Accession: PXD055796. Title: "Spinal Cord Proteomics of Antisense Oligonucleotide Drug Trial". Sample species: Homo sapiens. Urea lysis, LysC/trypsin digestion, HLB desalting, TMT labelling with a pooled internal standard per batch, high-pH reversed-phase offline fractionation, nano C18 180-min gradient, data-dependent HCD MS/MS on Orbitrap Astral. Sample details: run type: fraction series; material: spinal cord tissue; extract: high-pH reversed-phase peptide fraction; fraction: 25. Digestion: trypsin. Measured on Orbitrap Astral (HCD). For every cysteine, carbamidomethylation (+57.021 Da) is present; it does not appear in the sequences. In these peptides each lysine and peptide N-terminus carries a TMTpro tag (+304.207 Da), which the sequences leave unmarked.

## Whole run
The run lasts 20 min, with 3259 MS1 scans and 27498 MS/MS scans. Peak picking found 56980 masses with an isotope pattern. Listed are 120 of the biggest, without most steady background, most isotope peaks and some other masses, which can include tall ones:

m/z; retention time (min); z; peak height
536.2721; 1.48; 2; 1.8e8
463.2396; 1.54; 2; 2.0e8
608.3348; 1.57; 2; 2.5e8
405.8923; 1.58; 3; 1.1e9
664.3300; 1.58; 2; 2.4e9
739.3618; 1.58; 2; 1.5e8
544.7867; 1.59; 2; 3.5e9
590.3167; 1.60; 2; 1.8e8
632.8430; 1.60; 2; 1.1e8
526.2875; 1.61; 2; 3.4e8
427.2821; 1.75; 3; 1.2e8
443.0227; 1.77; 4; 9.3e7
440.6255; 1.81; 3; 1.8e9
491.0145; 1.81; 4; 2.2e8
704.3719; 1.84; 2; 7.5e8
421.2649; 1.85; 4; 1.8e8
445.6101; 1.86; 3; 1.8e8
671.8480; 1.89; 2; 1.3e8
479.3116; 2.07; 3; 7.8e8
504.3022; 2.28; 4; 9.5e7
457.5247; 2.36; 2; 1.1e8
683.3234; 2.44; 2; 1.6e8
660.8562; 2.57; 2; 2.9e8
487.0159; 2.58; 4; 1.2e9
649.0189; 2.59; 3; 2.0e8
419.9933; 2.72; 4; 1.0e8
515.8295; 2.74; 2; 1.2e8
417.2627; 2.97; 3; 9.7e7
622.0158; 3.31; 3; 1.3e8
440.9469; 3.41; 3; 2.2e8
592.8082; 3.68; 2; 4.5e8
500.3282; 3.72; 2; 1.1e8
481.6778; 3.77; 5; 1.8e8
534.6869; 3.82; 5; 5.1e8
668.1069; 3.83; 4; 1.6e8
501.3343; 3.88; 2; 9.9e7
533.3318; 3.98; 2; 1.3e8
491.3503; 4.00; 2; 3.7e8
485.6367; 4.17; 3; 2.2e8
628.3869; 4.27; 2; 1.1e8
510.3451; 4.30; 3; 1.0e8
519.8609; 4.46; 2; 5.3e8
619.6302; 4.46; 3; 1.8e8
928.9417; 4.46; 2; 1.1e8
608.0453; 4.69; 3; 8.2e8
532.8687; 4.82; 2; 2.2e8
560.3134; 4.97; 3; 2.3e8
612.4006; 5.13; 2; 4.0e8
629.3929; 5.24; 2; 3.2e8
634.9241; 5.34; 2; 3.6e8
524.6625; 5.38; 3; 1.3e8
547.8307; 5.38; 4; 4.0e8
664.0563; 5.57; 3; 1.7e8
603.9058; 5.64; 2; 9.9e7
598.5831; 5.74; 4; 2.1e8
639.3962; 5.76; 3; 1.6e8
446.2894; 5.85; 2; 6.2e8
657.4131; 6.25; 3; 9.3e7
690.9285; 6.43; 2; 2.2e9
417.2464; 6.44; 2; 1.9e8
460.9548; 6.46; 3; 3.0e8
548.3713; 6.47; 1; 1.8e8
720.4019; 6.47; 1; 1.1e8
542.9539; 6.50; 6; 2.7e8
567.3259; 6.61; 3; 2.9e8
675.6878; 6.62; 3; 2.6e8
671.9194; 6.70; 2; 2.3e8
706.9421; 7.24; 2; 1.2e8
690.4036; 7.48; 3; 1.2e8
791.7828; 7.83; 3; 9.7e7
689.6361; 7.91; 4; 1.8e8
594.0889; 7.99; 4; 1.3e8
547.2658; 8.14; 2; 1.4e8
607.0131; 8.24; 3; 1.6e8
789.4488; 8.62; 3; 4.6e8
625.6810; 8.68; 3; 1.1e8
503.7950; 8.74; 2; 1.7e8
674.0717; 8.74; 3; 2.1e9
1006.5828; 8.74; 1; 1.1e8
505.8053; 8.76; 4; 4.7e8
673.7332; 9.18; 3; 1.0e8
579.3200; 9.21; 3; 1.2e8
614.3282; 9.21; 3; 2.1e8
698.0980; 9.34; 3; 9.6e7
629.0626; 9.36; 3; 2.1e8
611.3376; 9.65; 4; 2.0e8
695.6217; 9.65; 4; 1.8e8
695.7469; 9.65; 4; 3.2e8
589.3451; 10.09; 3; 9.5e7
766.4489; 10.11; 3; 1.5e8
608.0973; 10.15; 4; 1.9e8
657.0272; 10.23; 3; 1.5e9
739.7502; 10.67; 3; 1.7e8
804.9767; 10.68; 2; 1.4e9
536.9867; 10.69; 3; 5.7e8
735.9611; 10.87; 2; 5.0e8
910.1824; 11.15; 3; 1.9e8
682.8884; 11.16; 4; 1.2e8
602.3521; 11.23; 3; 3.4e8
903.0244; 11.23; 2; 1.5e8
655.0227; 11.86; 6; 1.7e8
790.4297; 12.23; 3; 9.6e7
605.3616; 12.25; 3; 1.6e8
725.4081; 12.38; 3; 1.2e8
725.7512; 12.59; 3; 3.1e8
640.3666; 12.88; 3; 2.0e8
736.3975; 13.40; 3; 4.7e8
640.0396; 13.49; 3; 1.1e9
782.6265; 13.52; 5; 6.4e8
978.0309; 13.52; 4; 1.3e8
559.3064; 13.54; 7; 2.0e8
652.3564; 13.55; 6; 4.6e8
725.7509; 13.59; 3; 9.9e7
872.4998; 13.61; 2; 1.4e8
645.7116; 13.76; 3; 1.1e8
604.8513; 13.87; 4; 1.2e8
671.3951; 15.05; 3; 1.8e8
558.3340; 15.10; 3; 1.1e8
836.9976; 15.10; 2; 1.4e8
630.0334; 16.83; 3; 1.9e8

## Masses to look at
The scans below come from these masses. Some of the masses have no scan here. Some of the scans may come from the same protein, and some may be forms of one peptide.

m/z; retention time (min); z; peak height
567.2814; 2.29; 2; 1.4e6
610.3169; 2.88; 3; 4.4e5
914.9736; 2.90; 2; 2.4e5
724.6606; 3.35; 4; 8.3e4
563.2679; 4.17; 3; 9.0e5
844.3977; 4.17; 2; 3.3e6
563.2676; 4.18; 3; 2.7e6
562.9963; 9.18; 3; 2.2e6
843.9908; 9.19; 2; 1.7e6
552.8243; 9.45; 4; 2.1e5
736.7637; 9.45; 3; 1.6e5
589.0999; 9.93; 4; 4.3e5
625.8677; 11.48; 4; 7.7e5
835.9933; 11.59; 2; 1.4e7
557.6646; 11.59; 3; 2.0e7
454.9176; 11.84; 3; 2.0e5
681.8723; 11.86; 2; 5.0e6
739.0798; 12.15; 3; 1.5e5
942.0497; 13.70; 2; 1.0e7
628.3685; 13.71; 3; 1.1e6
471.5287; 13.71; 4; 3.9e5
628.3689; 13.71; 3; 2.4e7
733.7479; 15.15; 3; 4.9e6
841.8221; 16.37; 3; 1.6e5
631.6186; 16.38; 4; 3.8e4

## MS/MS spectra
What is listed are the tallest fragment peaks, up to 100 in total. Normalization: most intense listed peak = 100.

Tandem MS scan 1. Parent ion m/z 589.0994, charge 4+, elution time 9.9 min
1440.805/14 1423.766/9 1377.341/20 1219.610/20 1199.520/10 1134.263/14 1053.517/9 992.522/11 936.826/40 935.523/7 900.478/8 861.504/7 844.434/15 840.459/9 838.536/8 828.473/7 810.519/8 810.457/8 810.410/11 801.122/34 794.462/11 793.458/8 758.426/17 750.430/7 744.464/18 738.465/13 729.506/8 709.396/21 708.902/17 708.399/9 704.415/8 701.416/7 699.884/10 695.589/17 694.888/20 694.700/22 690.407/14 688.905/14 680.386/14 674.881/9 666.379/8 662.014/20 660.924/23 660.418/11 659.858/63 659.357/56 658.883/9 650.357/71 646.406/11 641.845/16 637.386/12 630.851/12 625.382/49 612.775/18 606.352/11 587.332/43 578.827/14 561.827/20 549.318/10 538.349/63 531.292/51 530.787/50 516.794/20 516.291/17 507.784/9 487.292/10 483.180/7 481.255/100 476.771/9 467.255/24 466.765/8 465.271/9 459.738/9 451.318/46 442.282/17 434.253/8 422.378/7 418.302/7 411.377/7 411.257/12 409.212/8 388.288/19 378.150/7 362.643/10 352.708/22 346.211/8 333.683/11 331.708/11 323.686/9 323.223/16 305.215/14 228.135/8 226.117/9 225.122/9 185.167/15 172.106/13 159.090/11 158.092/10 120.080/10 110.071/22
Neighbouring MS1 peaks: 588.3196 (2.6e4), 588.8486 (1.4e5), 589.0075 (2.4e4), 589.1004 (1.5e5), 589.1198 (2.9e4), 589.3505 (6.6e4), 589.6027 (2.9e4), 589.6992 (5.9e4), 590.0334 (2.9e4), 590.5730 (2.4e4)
Peptide: VYHAGEVLSGVVVISSK via the M+1 peak (99%)
Protein: Vacuolar protein sorting-associated protein 26C (VPS26C, O14972)
Ion assignments: 481.255 -> b6++, 650.357 -> b10-H2O++, 659.858 -> b10++ M+1, 538.349 -> y2, 659.357 -> b10++, 531.292 -> b7++ M+1, 530.787 -> b7++, 625.382 -> y3, 451.318 -> y1, 587.332 -> b8++, 110.071 -> H immonium, 352.708 -> b3++, 758.426 -> b12++, 305.215 -> intact tag, 738.465 -> y4, 630.851 -> b9++, 699.884 -> b11-H2O++

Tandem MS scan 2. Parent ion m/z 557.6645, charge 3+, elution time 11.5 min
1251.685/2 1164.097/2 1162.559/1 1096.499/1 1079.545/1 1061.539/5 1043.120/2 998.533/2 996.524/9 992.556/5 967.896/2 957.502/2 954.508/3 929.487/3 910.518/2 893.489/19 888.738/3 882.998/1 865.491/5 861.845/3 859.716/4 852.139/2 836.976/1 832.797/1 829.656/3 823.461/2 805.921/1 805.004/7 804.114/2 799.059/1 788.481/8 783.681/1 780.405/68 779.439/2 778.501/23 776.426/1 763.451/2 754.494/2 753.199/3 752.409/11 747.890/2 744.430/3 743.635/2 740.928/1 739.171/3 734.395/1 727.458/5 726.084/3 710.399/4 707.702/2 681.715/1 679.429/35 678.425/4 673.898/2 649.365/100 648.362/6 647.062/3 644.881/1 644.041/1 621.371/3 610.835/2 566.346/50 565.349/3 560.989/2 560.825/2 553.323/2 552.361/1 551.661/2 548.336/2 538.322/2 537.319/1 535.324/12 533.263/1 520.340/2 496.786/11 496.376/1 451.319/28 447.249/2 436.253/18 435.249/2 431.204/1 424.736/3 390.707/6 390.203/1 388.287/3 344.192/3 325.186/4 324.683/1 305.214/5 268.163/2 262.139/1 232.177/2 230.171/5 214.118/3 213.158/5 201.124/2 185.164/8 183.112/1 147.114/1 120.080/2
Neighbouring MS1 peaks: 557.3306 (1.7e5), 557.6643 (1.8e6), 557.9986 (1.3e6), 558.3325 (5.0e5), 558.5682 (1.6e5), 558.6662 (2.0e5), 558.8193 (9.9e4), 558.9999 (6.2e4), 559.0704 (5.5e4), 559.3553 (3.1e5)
Peptide: MVNMIVLDK (99%)
Protein: Protein-arginine deiminase type-2 (PADI2, Q9Y2J8)
Ion assignments: 649.365 -> b3, 780.405 -> b4, 566.346 -> y2, 679.429 -> y3, 451.319 -> y1, 778.501 -> y4, 893.489 -> b5, 436.253 -> b1, 535.324 -> b2, 752.409 -> a4, 185.164 -> internal-IV-CO, 213.158 -> internal-IV, 992.556 -> b6, 305.214 -> intact tag, 865.491 -> a5, 621.371 -> a3, 214.118 -> internal-VN, 551.661 -> precursor-H2O+++, 548.336 -> y2-H2O

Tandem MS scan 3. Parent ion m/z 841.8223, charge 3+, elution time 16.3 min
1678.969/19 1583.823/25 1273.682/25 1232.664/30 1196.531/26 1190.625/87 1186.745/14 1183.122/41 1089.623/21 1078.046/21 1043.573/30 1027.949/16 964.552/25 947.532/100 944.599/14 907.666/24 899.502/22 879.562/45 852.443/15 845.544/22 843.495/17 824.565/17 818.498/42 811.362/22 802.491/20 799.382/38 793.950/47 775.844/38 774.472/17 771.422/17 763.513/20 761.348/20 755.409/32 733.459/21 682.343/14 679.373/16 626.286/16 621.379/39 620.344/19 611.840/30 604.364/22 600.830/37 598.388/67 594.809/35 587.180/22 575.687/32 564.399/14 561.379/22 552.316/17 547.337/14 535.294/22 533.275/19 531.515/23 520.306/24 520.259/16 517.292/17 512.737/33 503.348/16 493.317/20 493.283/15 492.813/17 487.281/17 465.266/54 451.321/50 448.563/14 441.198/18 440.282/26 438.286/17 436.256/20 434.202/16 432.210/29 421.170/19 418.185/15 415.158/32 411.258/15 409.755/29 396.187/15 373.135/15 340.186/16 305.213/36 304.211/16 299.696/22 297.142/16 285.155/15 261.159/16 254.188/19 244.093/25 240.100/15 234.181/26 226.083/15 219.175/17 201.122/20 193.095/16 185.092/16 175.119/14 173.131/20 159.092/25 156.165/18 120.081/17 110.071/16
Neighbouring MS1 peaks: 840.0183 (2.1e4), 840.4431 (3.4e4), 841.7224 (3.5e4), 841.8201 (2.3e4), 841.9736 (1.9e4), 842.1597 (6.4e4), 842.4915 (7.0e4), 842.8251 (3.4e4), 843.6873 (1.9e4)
Peptide: ELGLTEQDIIDLPALFK (99%)
Protein: Protein-arginine deiminase type-2 (PADI2, Q9Y2J8)
Ion assignments: 947.532 -> b6, 1190.625 -> b8, 598.388 -> y2, 451.321 -> y1, 879.562 -> y5, 818.498 -> b5, 305.213 -> intact tag, 440.282 -> y5++, 604.364 -> b3, 299.696 -> y2++, 120.081 -> F immonium, 373.135 -> internal-EQD, 547.337 -> b2

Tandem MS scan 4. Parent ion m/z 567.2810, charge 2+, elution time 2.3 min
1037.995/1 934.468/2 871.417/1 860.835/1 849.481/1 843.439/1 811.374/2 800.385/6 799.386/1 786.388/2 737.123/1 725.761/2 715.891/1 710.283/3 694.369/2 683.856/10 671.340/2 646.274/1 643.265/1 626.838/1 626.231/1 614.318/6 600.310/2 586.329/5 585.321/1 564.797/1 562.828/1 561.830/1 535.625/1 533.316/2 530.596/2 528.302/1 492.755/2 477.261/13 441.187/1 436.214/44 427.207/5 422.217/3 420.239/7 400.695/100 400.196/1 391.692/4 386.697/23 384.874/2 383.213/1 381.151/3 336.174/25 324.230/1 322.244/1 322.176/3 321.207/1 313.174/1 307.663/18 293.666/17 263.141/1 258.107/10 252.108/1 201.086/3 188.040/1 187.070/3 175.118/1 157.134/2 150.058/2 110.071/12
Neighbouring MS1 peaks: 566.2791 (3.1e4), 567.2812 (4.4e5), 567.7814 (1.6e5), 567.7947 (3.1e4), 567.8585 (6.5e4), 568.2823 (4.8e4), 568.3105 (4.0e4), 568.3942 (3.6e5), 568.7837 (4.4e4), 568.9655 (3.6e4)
Peptide: DGHGEAIM (99%)
Protein: Protein-arginine deiminase type-2 (PADI2, Q9Y2J8)
Ion assignments: 400.695 -> b5++, 436.214 -> b6++, 336.174 -> b4++, 477.261 -> b2, 110.071 -> H immonium, 258.107 -> internal-GEA, 420.239 -> b1, 614.318 -> b3, 800.385 -> b5, 586.329 -> a3, 427.207 -> b6-H2O++, 391.692 -> b5-H2O++, 187.070 -> internal-GE, 381.151 -> internal-GHGE, 201.086 -> internal-EA, 150.058 -> y1, 671.340 -> b4, 492.755 -> b7++, 252.108 -> internal-GHG, 263.141 -> y2, 871.417 -> b6

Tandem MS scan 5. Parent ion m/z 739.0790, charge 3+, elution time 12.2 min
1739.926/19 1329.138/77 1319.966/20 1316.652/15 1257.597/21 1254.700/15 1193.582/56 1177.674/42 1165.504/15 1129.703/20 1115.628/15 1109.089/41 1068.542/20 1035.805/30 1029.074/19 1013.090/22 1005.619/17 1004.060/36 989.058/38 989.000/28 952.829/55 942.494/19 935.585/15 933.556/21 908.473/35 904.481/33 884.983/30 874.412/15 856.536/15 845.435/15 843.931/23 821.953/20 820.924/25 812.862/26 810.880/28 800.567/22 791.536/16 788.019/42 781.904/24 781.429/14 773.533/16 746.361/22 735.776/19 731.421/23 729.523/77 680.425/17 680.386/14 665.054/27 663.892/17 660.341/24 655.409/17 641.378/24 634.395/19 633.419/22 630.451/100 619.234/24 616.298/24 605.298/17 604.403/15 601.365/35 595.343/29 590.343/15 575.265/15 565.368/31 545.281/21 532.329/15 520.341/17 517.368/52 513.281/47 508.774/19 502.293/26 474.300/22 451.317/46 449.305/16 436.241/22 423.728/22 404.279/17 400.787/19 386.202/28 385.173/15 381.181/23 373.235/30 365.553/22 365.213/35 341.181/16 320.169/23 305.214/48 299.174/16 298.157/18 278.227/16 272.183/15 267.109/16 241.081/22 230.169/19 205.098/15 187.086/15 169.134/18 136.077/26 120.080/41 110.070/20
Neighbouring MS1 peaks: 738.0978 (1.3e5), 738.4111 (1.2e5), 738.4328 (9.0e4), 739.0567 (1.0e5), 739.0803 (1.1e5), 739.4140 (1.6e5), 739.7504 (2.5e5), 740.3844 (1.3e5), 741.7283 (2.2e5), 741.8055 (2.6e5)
Peptide: IVLVAM(ox)ETWATDNK (99%)
Protein: Disintegrin and metalloproteinase domain-containing protein 22 (ADAM22, Q9P0K1)
Ion assignments: 630.451 -> b3, 729.523 -> b4, 517.368 -> b2, 305.214 -> intact tag, 451.317 -> y1, 1177.674 -> b8, 565.368 -> y2, 800.567 -> b5, 781.429 -> y4, 680.386 -> y3

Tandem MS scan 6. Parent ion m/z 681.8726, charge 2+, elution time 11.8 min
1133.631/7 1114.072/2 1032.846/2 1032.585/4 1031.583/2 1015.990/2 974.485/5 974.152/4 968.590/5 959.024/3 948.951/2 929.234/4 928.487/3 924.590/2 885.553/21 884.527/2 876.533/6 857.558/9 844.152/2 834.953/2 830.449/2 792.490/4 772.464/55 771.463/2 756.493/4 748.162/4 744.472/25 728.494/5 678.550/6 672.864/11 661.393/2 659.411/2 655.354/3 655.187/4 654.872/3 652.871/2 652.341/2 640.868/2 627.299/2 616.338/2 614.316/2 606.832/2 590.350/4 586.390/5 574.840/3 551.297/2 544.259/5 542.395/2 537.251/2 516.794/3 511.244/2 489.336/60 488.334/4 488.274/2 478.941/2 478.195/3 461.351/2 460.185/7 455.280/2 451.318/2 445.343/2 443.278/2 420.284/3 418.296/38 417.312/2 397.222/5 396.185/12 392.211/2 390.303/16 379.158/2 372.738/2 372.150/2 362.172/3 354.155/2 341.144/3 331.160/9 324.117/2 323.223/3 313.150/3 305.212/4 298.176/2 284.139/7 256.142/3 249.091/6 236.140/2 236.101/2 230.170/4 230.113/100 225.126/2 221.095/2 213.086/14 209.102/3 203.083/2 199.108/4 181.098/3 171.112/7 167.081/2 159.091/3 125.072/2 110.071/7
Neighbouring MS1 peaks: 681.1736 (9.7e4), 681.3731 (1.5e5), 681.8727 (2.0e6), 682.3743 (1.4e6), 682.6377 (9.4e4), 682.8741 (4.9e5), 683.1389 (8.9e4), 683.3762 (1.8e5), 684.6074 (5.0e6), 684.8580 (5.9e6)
Peptide: IAPWIM(ox)TPN (99%)
Protein: Protein-arginine deiminase type-2 (PADI2, Q9Y2J8)
Ion assignments: 230.113 -> y2, 489.336 -> b2, 772.464 -> b4, 418.296 -> b1, 744.472 -> a4, 885.553 -> b5, 390.303 -> a1, 213.086 -> y2-NH3, 672.864 -> precursor-H2O++, 331.160 -> y3, 857.558 -> a5, 171.112 -> internal-TP-CO, 284.139 -> internal-PW, 460.185 -> y4-H2O, 1133.631 -> b7, 249.091 -> internal-M(ox)T, 586.390 -> b3, 397.222 -> internal-PWI, 544.259 -> internal-PWIM(ox), 968.590 -> b6-CH4SO, 305.212 -> intact tag, 1032.585 -> b6, 199.108 -> internal-TP, 362.172 -> internal-IM(ox)T, 256.142 -> internal-PW-CO, 313.150 -> y3-H2O, 181.098 -> internal-TP-H2O, 159.091 -> W immonium, 478.195 -> y4, 221.095 -> internal-M(ox)T-CO

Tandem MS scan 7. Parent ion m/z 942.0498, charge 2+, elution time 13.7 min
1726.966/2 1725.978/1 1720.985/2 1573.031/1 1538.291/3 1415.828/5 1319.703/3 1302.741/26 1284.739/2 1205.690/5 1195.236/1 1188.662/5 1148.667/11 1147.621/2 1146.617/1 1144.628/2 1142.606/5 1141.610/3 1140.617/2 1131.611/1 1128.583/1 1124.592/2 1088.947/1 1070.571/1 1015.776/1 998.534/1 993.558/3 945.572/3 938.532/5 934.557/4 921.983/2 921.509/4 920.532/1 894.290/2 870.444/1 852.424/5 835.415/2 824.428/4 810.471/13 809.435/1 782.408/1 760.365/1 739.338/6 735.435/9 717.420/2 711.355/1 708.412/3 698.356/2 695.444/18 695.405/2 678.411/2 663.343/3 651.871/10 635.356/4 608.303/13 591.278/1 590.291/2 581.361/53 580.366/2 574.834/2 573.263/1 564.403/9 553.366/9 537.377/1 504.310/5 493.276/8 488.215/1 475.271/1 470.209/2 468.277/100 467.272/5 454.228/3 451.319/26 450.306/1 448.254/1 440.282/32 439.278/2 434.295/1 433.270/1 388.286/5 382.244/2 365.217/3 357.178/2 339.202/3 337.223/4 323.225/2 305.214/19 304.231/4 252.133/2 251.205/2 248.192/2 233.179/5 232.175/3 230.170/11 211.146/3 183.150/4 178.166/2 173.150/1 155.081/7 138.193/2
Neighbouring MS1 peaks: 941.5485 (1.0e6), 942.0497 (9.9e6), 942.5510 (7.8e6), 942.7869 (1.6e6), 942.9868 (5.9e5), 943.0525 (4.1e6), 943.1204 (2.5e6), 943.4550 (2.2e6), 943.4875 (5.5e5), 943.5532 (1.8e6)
Peptide: YLPGPLQDMLK (99%)
Protein: Complexin-1 (CPLX1, O14810)
Ion assignments: 468.277 -> b1, 581.361 -> b2, 440.282 -> a1, 451.319 -> y1, 1302.741 -> y9, 305.214 -> intact tag, 695.444 -> y3, 810.471 -> y4, 608.303 -> internal-PGPLQD, 1148.667 -> y7, 651.871 -> y9++, 735.435 -> b4, 553.366 -> a2, 564.403 -> y2, 493.276 -> internal-PGPLQ, 155.081 -> internal-PG, 1415.828 -> y10, 938.532 -> y5, 1205.690 -> y8, 1188.662 -> b8, 183.150 -> internal-LP-CO, 921.509 -> y5-NH3, 1319.703 -> b9, 365.217 -> internal-LPGP, 339.202 -> internal-PLQ, 211.146 -> internal-LP, 454.228 -> internal-PLQD, 945.572 -> b6, 708.412 -> y10++, 252.133 -> internal-PGP, 1284.739 -> y9-H2O, 698.356 -> internal-PLQDML, 357.178 -> internal-LQD, 574.834 -> y7++, 717.420 -> b4-H2O, 678.411 -> b3, 434.295 -> y1-NH3, 488.215 -> internal-LQDM

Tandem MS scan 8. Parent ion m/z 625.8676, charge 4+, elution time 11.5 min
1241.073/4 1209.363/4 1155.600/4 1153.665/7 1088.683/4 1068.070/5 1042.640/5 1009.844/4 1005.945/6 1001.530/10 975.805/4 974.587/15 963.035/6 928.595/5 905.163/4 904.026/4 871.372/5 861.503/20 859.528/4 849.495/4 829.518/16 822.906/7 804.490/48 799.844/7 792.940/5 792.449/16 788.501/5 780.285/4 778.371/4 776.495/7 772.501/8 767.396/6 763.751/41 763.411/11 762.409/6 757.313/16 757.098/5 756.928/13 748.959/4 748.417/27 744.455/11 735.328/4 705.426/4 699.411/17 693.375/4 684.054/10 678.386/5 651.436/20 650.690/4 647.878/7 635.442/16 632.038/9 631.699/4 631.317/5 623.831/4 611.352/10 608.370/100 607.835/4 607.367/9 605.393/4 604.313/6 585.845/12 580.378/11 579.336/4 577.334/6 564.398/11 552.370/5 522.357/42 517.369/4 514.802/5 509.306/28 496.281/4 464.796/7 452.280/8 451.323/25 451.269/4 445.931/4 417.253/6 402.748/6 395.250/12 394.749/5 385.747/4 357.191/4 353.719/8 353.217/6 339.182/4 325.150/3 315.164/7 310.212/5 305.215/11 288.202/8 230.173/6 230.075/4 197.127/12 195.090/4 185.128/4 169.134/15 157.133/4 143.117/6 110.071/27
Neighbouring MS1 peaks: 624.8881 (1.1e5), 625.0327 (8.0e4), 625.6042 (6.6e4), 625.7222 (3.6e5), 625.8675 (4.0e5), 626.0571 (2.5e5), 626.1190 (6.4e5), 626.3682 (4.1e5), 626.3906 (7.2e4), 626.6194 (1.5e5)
Peptide: FGVPVIADGGIQNVGHIAK (99%)
Protein: Inosine-5'-monophosphate dehydrogenase 2 (IMPDH2, P12268)
Ion assignments: 608.370 -> b3, 804.490 -> b5, 522.357 -> y2, 509.306 -> b2, 110.071 -> H immonium, 748.417 -> y12-NH3++, 451.323 -> y1, 699.411 -> y11++, 635.442 -> y3, 792.449 -> y13++, 829.518 -> y5, 169.134 -> internal-VP-CO, 756.928 -> y12++, 197.127 -> internal-VP, 585.845 -> y8++, 305.215 -> intact tag, 580.378 -> a3, 632.038 -> y16+++ M+1, 772.501 -> y4, 452.280 -> b1, 776.495 -> a5, 1153.665 -> y8-NH3, 464.796 -> y6++, 353.217 -> internal-GVPV, 577.334 -> y8-NH3++, 928.595 -> y6, 1042.640 -> y7, 310.212 -> internal-PVI, 185.128 -> internal-IA, 631.699 -> y16+++, 195.090 -> internal-GH, 157.133 -> internal-IA-CO, 705.426 -> b4, 230.075 -> internal-DGG

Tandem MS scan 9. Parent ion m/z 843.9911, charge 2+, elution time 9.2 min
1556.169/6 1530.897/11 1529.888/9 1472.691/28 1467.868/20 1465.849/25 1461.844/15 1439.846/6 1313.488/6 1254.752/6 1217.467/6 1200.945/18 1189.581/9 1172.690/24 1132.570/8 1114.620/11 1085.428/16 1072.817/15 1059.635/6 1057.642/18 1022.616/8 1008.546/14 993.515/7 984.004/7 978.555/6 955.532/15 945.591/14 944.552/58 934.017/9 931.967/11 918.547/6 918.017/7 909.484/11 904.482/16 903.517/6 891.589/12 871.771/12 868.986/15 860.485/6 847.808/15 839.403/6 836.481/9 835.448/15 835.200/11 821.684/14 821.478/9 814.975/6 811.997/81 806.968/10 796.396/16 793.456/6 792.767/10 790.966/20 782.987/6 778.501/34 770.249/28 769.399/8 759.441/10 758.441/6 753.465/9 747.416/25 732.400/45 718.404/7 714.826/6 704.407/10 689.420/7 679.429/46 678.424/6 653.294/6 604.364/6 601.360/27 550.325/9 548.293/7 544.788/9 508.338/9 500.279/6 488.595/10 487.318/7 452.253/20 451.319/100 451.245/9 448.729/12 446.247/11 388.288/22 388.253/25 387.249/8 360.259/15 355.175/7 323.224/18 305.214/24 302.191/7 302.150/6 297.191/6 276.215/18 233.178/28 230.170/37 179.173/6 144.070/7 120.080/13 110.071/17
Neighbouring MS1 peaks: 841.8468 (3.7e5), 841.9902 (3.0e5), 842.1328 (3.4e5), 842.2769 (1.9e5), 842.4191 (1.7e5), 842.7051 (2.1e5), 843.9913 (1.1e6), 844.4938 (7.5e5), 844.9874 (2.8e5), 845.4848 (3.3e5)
Relative to scan 2, the neutral mass is about 16.00 Da heavier. Shared peaks include scan 2's y1, y3 and y4. Shifted by that mass: scan 2's b1 to 452.253, b4 to 796.396, b5 to 909.484, b6 to 1008.546.
Peptide: M(ox)VNMIVLDK (99%)
Protein: Protein-arginine deiminase type-2 (PADI2, Q9Y2J8)
Ion assignments: 451.319 -> y1, 811.997 -> precursor-CH4SO++, 944.552 -> b6-CH4SO, 679.429 -> y3, 732.400 -> b4-CH4SO, 778.501 -> y4, 601.360 -> b3-CH4SO, 305.214 -> intact tag, 452.253 -> b1, 1057.642 -> b7-CH4SO, 796.396 -> b4, 1008.546 -> b6, 891.589 -> y5, 909.484 -> b5, 1022.616 -> y6, 487.318 -> b2-CH4SO

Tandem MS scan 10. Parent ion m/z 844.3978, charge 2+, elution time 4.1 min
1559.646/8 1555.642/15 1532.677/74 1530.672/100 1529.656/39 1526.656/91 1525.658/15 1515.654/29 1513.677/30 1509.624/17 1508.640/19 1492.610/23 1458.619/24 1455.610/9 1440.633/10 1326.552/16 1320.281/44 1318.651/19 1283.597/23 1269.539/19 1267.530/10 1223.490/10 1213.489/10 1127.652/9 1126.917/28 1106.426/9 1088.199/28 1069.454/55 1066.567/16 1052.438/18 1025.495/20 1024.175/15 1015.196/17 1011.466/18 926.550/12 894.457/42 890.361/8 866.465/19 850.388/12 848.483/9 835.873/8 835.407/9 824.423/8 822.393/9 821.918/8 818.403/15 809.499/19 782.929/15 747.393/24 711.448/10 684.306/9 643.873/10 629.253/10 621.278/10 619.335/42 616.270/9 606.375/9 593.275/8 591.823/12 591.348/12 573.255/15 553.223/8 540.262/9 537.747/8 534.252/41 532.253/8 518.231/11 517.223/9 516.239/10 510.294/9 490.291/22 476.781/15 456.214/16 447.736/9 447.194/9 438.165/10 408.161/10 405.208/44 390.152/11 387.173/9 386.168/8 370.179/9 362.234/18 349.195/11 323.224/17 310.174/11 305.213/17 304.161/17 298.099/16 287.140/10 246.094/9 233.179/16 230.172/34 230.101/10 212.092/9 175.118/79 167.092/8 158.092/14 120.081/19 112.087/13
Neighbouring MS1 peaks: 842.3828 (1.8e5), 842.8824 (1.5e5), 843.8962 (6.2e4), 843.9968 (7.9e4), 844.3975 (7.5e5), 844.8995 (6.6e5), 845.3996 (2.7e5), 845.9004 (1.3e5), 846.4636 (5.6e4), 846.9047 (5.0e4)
Peptide: GGAEQFMEETER (99%)
Protein: T-complex protein 1 subunit eta (CCT7, Q99832)
Ion assignments: 175.118 -> y1, 1069.454 -> y8, 405.208 -> y3, 894.457 -> b6, 619.335 -> b4, 534.252 -> y4, 1513.677 -> b11, 747.393 -> b5, 1283.597 -> b9, 490.291 -> b3, 1025.495 -> b7, 866.465 -> a6, 1269.539 -> y10, 120.081 -> F immonium, 362.234 -> b1, 1052.438 -> y8-NH3, 304.161 -> y2, 305.213 -> intact tag, 1326.552 -> y11, 158.092 -> y1-NH3, 112.087 -> R-NH3 immonium, 516.239 -> y4-H2O, 517.223 -> y4-NH3, 835.873 -> precursor-NH3++, 386.168 -> internal-GAEQ

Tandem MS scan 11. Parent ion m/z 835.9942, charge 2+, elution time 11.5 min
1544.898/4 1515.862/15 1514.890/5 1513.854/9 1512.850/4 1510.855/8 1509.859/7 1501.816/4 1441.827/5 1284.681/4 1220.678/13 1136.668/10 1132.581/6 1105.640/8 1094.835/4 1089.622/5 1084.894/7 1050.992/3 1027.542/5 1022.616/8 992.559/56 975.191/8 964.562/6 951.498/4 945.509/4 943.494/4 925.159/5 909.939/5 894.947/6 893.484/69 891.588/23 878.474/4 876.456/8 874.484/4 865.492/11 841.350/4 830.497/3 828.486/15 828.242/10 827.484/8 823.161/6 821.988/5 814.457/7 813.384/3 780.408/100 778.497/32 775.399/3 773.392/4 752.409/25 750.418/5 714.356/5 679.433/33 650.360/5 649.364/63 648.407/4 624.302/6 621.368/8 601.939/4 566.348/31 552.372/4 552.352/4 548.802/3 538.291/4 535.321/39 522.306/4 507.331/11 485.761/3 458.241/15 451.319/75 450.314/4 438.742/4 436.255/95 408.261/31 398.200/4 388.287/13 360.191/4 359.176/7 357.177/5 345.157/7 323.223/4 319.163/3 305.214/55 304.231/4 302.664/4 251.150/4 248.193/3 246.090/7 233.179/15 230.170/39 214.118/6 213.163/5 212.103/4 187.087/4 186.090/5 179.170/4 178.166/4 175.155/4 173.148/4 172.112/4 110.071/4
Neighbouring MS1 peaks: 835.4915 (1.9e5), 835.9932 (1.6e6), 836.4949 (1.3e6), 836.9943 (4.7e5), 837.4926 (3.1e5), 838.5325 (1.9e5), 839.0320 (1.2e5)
Same neutral mass as scan 2, in a different charge state and at about the same time. Shared peaks include that scan's b3, b4, b5, b6, y1, y2, y3 and y4.
Peptide: MVNMIVLDK (99%)
Protein: Protein-arginine deiminase type-2 (PADI2, Q9Y2J8)
Ion assignments: 780.408 -> b4, 436.255 -> b1, 451.319 -> y1, 893.484 -> b5, 649.364 -> b3, 992.559 -> b6, 305.214 -> intact tag, 535.321 -> b2, 679.433 -> y3, 778.497 -> y4, 566.348 -> y2, 408.261 -> a1, 752.409 -> a4, 891.588 -> y5, 458.241 -> internal-VNMI, 1220.678 -> b8, 507.331 -> a2, 865.492 -> a5, 1136.668 -> y7, 1022.616 -> y6, 876.456 -> b5-NH3, 827.484 -> precursor-NH3++, 1105.640 -> b7, 621.368 -> a3, 359.176 -> internal-NMI, 246.090 -> internal-NM, 345.157 -> internal-VNM, 214.118 -> internal-VN, 964.562 -> a6

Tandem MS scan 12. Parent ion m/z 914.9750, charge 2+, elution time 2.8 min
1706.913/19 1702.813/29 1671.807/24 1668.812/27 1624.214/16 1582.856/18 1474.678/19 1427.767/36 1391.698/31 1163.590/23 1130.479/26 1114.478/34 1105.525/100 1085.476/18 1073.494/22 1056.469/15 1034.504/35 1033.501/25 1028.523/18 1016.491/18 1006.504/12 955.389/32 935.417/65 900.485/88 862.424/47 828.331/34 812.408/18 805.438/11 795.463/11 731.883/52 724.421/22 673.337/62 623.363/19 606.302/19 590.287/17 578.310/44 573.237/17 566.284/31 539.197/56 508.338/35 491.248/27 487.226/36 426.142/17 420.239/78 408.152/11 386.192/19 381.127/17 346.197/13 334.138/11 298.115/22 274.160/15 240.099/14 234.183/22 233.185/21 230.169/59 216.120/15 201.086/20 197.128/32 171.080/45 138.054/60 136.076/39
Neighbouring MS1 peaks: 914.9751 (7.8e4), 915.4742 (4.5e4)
Peptide: DGEAEEVATN(deam)GK (99%)
Protein: Protein-arginine deiminase type-2 (PADI2, Q9Y2J8)
Ion assignments: 1105.525 -> b8, 420.239 -> b1, 935.417 -> b6, 578.310 -> a3, 1034.504 -> b7, 508.338 -> y2, 1391.698 -> y11-H2O, 724.421 -> y4, 606.302 -> b3, 623.363 -> y3, 1016.491 -> b7-H2O, 795.463 -> y5

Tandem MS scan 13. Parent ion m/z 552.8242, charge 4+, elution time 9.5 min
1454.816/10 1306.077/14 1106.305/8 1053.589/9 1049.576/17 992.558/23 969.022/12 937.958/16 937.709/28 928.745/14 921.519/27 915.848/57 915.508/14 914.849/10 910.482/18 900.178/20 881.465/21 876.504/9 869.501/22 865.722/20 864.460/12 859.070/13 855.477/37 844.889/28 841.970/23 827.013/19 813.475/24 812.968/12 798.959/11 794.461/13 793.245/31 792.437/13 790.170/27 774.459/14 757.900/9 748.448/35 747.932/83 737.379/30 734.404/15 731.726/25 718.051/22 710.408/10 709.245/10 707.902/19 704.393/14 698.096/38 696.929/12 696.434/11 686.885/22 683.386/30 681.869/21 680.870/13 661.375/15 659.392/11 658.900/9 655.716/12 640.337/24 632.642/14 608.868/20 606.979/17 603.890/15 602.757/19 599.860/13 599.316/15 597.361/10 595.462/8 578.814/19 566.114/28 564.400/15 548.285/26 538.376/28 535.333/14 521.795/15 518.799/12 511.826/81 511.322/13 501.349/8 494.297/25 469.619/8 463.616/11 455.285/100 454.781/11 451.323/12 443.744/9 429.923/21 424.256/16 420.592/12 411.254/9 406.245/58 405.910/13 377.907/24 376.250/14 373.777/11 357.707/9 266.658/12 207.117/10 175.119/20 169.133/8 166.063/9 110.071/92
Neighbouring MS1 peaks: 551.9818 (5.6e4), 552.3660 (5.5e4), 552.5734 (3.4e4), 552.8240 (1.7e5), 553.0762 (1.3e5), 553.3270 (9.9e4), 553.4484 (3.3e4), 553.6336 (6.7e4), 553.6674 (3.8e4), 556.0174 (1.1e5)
Peptide: KGDIHGAFLIMLER (99%)
Protein: Vacuolar protein sorting-associated protein 8 homolog (VPS8, Q8N3P4)
Ion assignments: 455.285 -> b3++, 110.071 -> H immonium, 511.826 -> b4++, 406.245 -> b6+++, 921.519 -> y7, 548.285 -> y4, 992.558 -> y8, 429.923 -> b7+++, 175.119 -> y1, 608.868 -> b6++, 1049.576 -> y9, 661.375 -> y5, 774.459 -> y6, 599.860 -> b6-H2O++

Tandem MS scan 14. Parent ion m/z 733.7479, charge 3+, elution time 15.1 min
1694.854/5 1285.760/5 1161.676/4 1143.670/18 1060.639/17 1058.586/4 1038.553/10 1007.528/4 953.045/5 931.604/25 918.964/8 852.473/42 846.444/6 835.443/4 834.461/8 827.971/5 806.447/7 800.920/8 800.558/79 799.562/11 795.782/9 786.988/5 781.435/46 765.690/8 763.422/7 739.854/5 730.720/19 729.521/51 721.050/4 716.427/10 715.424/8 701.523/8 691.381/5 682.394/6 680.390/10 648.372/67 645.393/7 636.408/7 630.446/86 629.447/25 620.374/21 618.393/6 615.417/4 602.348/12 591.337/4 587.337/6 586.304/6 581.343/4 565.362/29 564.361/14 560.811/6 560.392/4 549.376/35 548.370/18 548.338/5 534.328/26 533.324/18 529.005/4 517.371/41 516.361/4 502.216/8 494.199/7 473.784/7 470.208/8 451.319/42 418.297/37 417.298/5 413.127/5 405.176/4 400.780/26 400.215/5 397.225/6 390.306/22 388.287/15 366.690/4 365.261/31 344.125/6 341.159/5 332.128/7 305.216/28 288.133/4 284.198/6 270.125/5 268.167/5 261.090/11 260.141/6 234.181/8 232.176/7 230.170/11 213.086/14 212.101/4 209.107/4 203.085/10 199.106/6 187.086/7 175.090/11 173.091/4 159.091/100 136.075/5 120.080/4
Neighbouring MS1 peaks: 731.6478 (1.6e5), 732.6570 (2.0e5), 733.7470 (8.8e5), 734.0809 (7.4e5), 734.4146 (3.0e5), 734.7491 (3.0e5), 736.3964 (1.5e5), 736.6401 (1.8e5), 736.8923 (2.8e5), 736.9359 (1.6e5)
Relative to scan 5, this peptide measures about 15.99 Da lighter. The peaks in common include that scan's b2, b3, b4, b5, y1, y2, y3 and y4. Shifted by that mass: that scan's b8 to 1161.676.
Peptide: IVLVAMETWATDNK (99%)
Protein: Disintegrin and metalloproteinase domain-containing protein 22 (ADAM22, Q9P0K1)
Ion assignments: 159.091 -> W immonium, 630.446 -> b3, 800.558 -> b5, 729.521 -> b4, 781.435 -> y4, 852.473 -> y5, 451.319 -> y1, 517.371 -> b2, 418.297 -> b1, 565.362 -> y2, 305.216 -> intact tag, 931.604 -> b6, 390.306 -> a1, 1143.670 -> b8-H2O, 1060.639 -> b7, 261.090 -> internal-ME, 175.090 -> internal-AM-CO, 680.390 -> y3, 1038.553 -> y6, 203.085 -> internal-AM, 834.461 -> y5-H2O, 701.523 -> a4, 332.128 -> internal-AME, 763.422 -> y4-H2O, 260.141 -> internal-TW-CO, 284.198 -> internal-LVA, 548.338 -> y2-NH3, 270.125 -> internal-TW-H2O, 1161.676 -> b8, 173.091 -> internal-AT, 835.443 -> y5-NH3, 288.133 -> internal-TW

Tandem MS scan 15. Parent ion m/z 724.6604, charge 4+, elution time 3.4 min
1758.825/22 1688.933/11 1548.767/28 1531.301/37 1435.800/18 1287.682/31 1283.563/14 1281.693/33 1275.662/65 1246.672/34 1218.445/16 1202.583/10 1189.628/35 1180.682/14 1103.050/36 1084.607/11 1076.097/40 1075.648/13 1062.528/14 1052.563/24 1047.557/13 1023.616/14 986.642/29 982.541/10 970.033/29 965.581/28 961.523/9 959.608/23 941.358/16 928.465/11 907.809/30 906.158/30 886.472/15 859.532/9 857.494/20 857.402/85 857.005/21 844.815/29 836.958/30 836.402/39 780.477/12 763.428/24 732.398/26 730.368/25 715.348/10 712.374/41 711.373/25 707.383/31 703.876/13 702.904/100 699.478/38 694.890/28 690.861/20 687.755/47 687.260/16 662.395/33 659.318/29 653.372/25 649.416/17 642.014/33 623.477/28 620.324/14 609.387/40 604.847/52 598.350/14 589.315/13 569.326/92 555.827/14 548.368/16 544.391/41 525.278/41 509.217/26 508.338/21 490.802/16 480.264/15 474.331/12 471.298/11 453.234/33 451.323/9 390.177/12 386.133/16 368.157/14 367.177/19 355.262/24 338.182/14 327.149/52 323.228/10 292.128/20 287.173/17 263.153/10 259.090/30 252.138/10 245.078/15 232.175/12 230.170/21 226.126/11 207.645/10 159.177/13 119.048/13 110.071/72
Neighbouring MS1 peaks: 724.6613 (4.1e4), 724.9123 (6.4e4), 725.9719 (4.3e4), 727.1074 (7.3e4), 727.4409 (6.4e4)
Peptide: no peptide assigned

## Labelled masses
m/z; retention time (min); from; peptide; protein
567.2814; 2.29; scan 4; DGHGEAIM; PADI2
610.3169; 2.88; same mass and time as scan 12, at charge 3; DGEAEEVATN(deam)GK; PADI2
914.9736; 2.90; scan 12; DGEAEEVATN(deam)GK; PADI2
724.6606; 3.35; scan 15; unknown; -
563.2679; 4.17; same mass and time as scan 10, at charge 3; GGAEQFMEETER; CCT7
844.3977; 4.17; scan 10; GGAEQFMEETER; CCT7
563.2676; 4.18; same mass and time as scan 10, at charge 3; GGAEQFMEETER; CCT7
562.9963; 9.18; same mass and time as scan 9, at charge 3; M(ox)VNMIVLDK; PADI2
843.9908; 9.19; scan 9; M(ox)VNMIVLDK; PADI2
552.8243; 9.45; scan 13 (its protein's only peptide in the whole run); KGDIHGAFLIMLER; VPS8 (rests on one peptide)
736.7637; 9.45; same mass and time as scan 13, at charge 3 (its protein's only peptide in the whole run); KGDIHGAFLIMLER; VPS8 (rests on one peptide)
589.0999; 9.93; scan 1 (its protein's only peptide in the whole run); VYHAGEVLSGVVVISSK via the M+1 peak; VPS26C (rests on one peptide)
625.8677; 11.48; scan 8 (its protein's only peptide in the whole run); FGVPVIADGGIQNVGHIAK; IMPDH2 (rests on one peptide)
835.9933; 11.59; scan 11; MVNMIVLDK; PADI2
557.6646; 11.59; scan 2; MVNMIVLDK; PADI2
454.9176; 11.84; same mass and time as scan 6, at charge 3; IAPWIM(ox)TPN; PADI2
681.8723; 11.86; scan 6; IAPWIM(ox)TPN; PADI2
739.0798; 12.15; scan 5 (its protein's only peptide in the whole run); IVLVAM(ox)ETWATDNK; ADAM22 (rests on one peptide)
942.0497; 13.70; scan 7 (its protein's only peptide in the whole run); YLPGPLQDMLK; CPLX1 (rests on one peptide)
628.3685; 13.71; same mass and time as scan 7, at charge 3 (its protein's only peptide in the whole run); YLPGPLQDMLK; CPLX1 (rests on one peptide)
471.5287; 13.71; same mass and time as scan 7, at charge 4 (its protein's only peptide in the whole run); YLPGPLQDMLK; CPLX1 (rests on one peptide)
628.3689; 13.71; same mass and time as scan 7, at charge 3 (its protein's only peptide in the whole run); YLPGPLQDMLK; CPLX1 (rests on one peptide)
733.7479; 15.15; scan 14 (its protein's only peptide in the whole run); IVLVAMETWATDNK; ADAM22 (rests on one peptide)
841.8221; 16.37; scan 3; ELGLTEQDIIDLPALFK; PADI2
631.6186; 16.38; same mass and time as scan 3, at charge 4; ELGLTEQDIIDLPALFK; PADI2

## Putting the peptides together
- Scans 2, 3, 4, 6, 9, 11 and 12: 5 peptides of Protein-arginine deiminase type-2 (PADI2, Q9Y2J8). These scans cover residues 55-66, 294-302, 507-514, 558-574 and 588-596 of its 665 residues.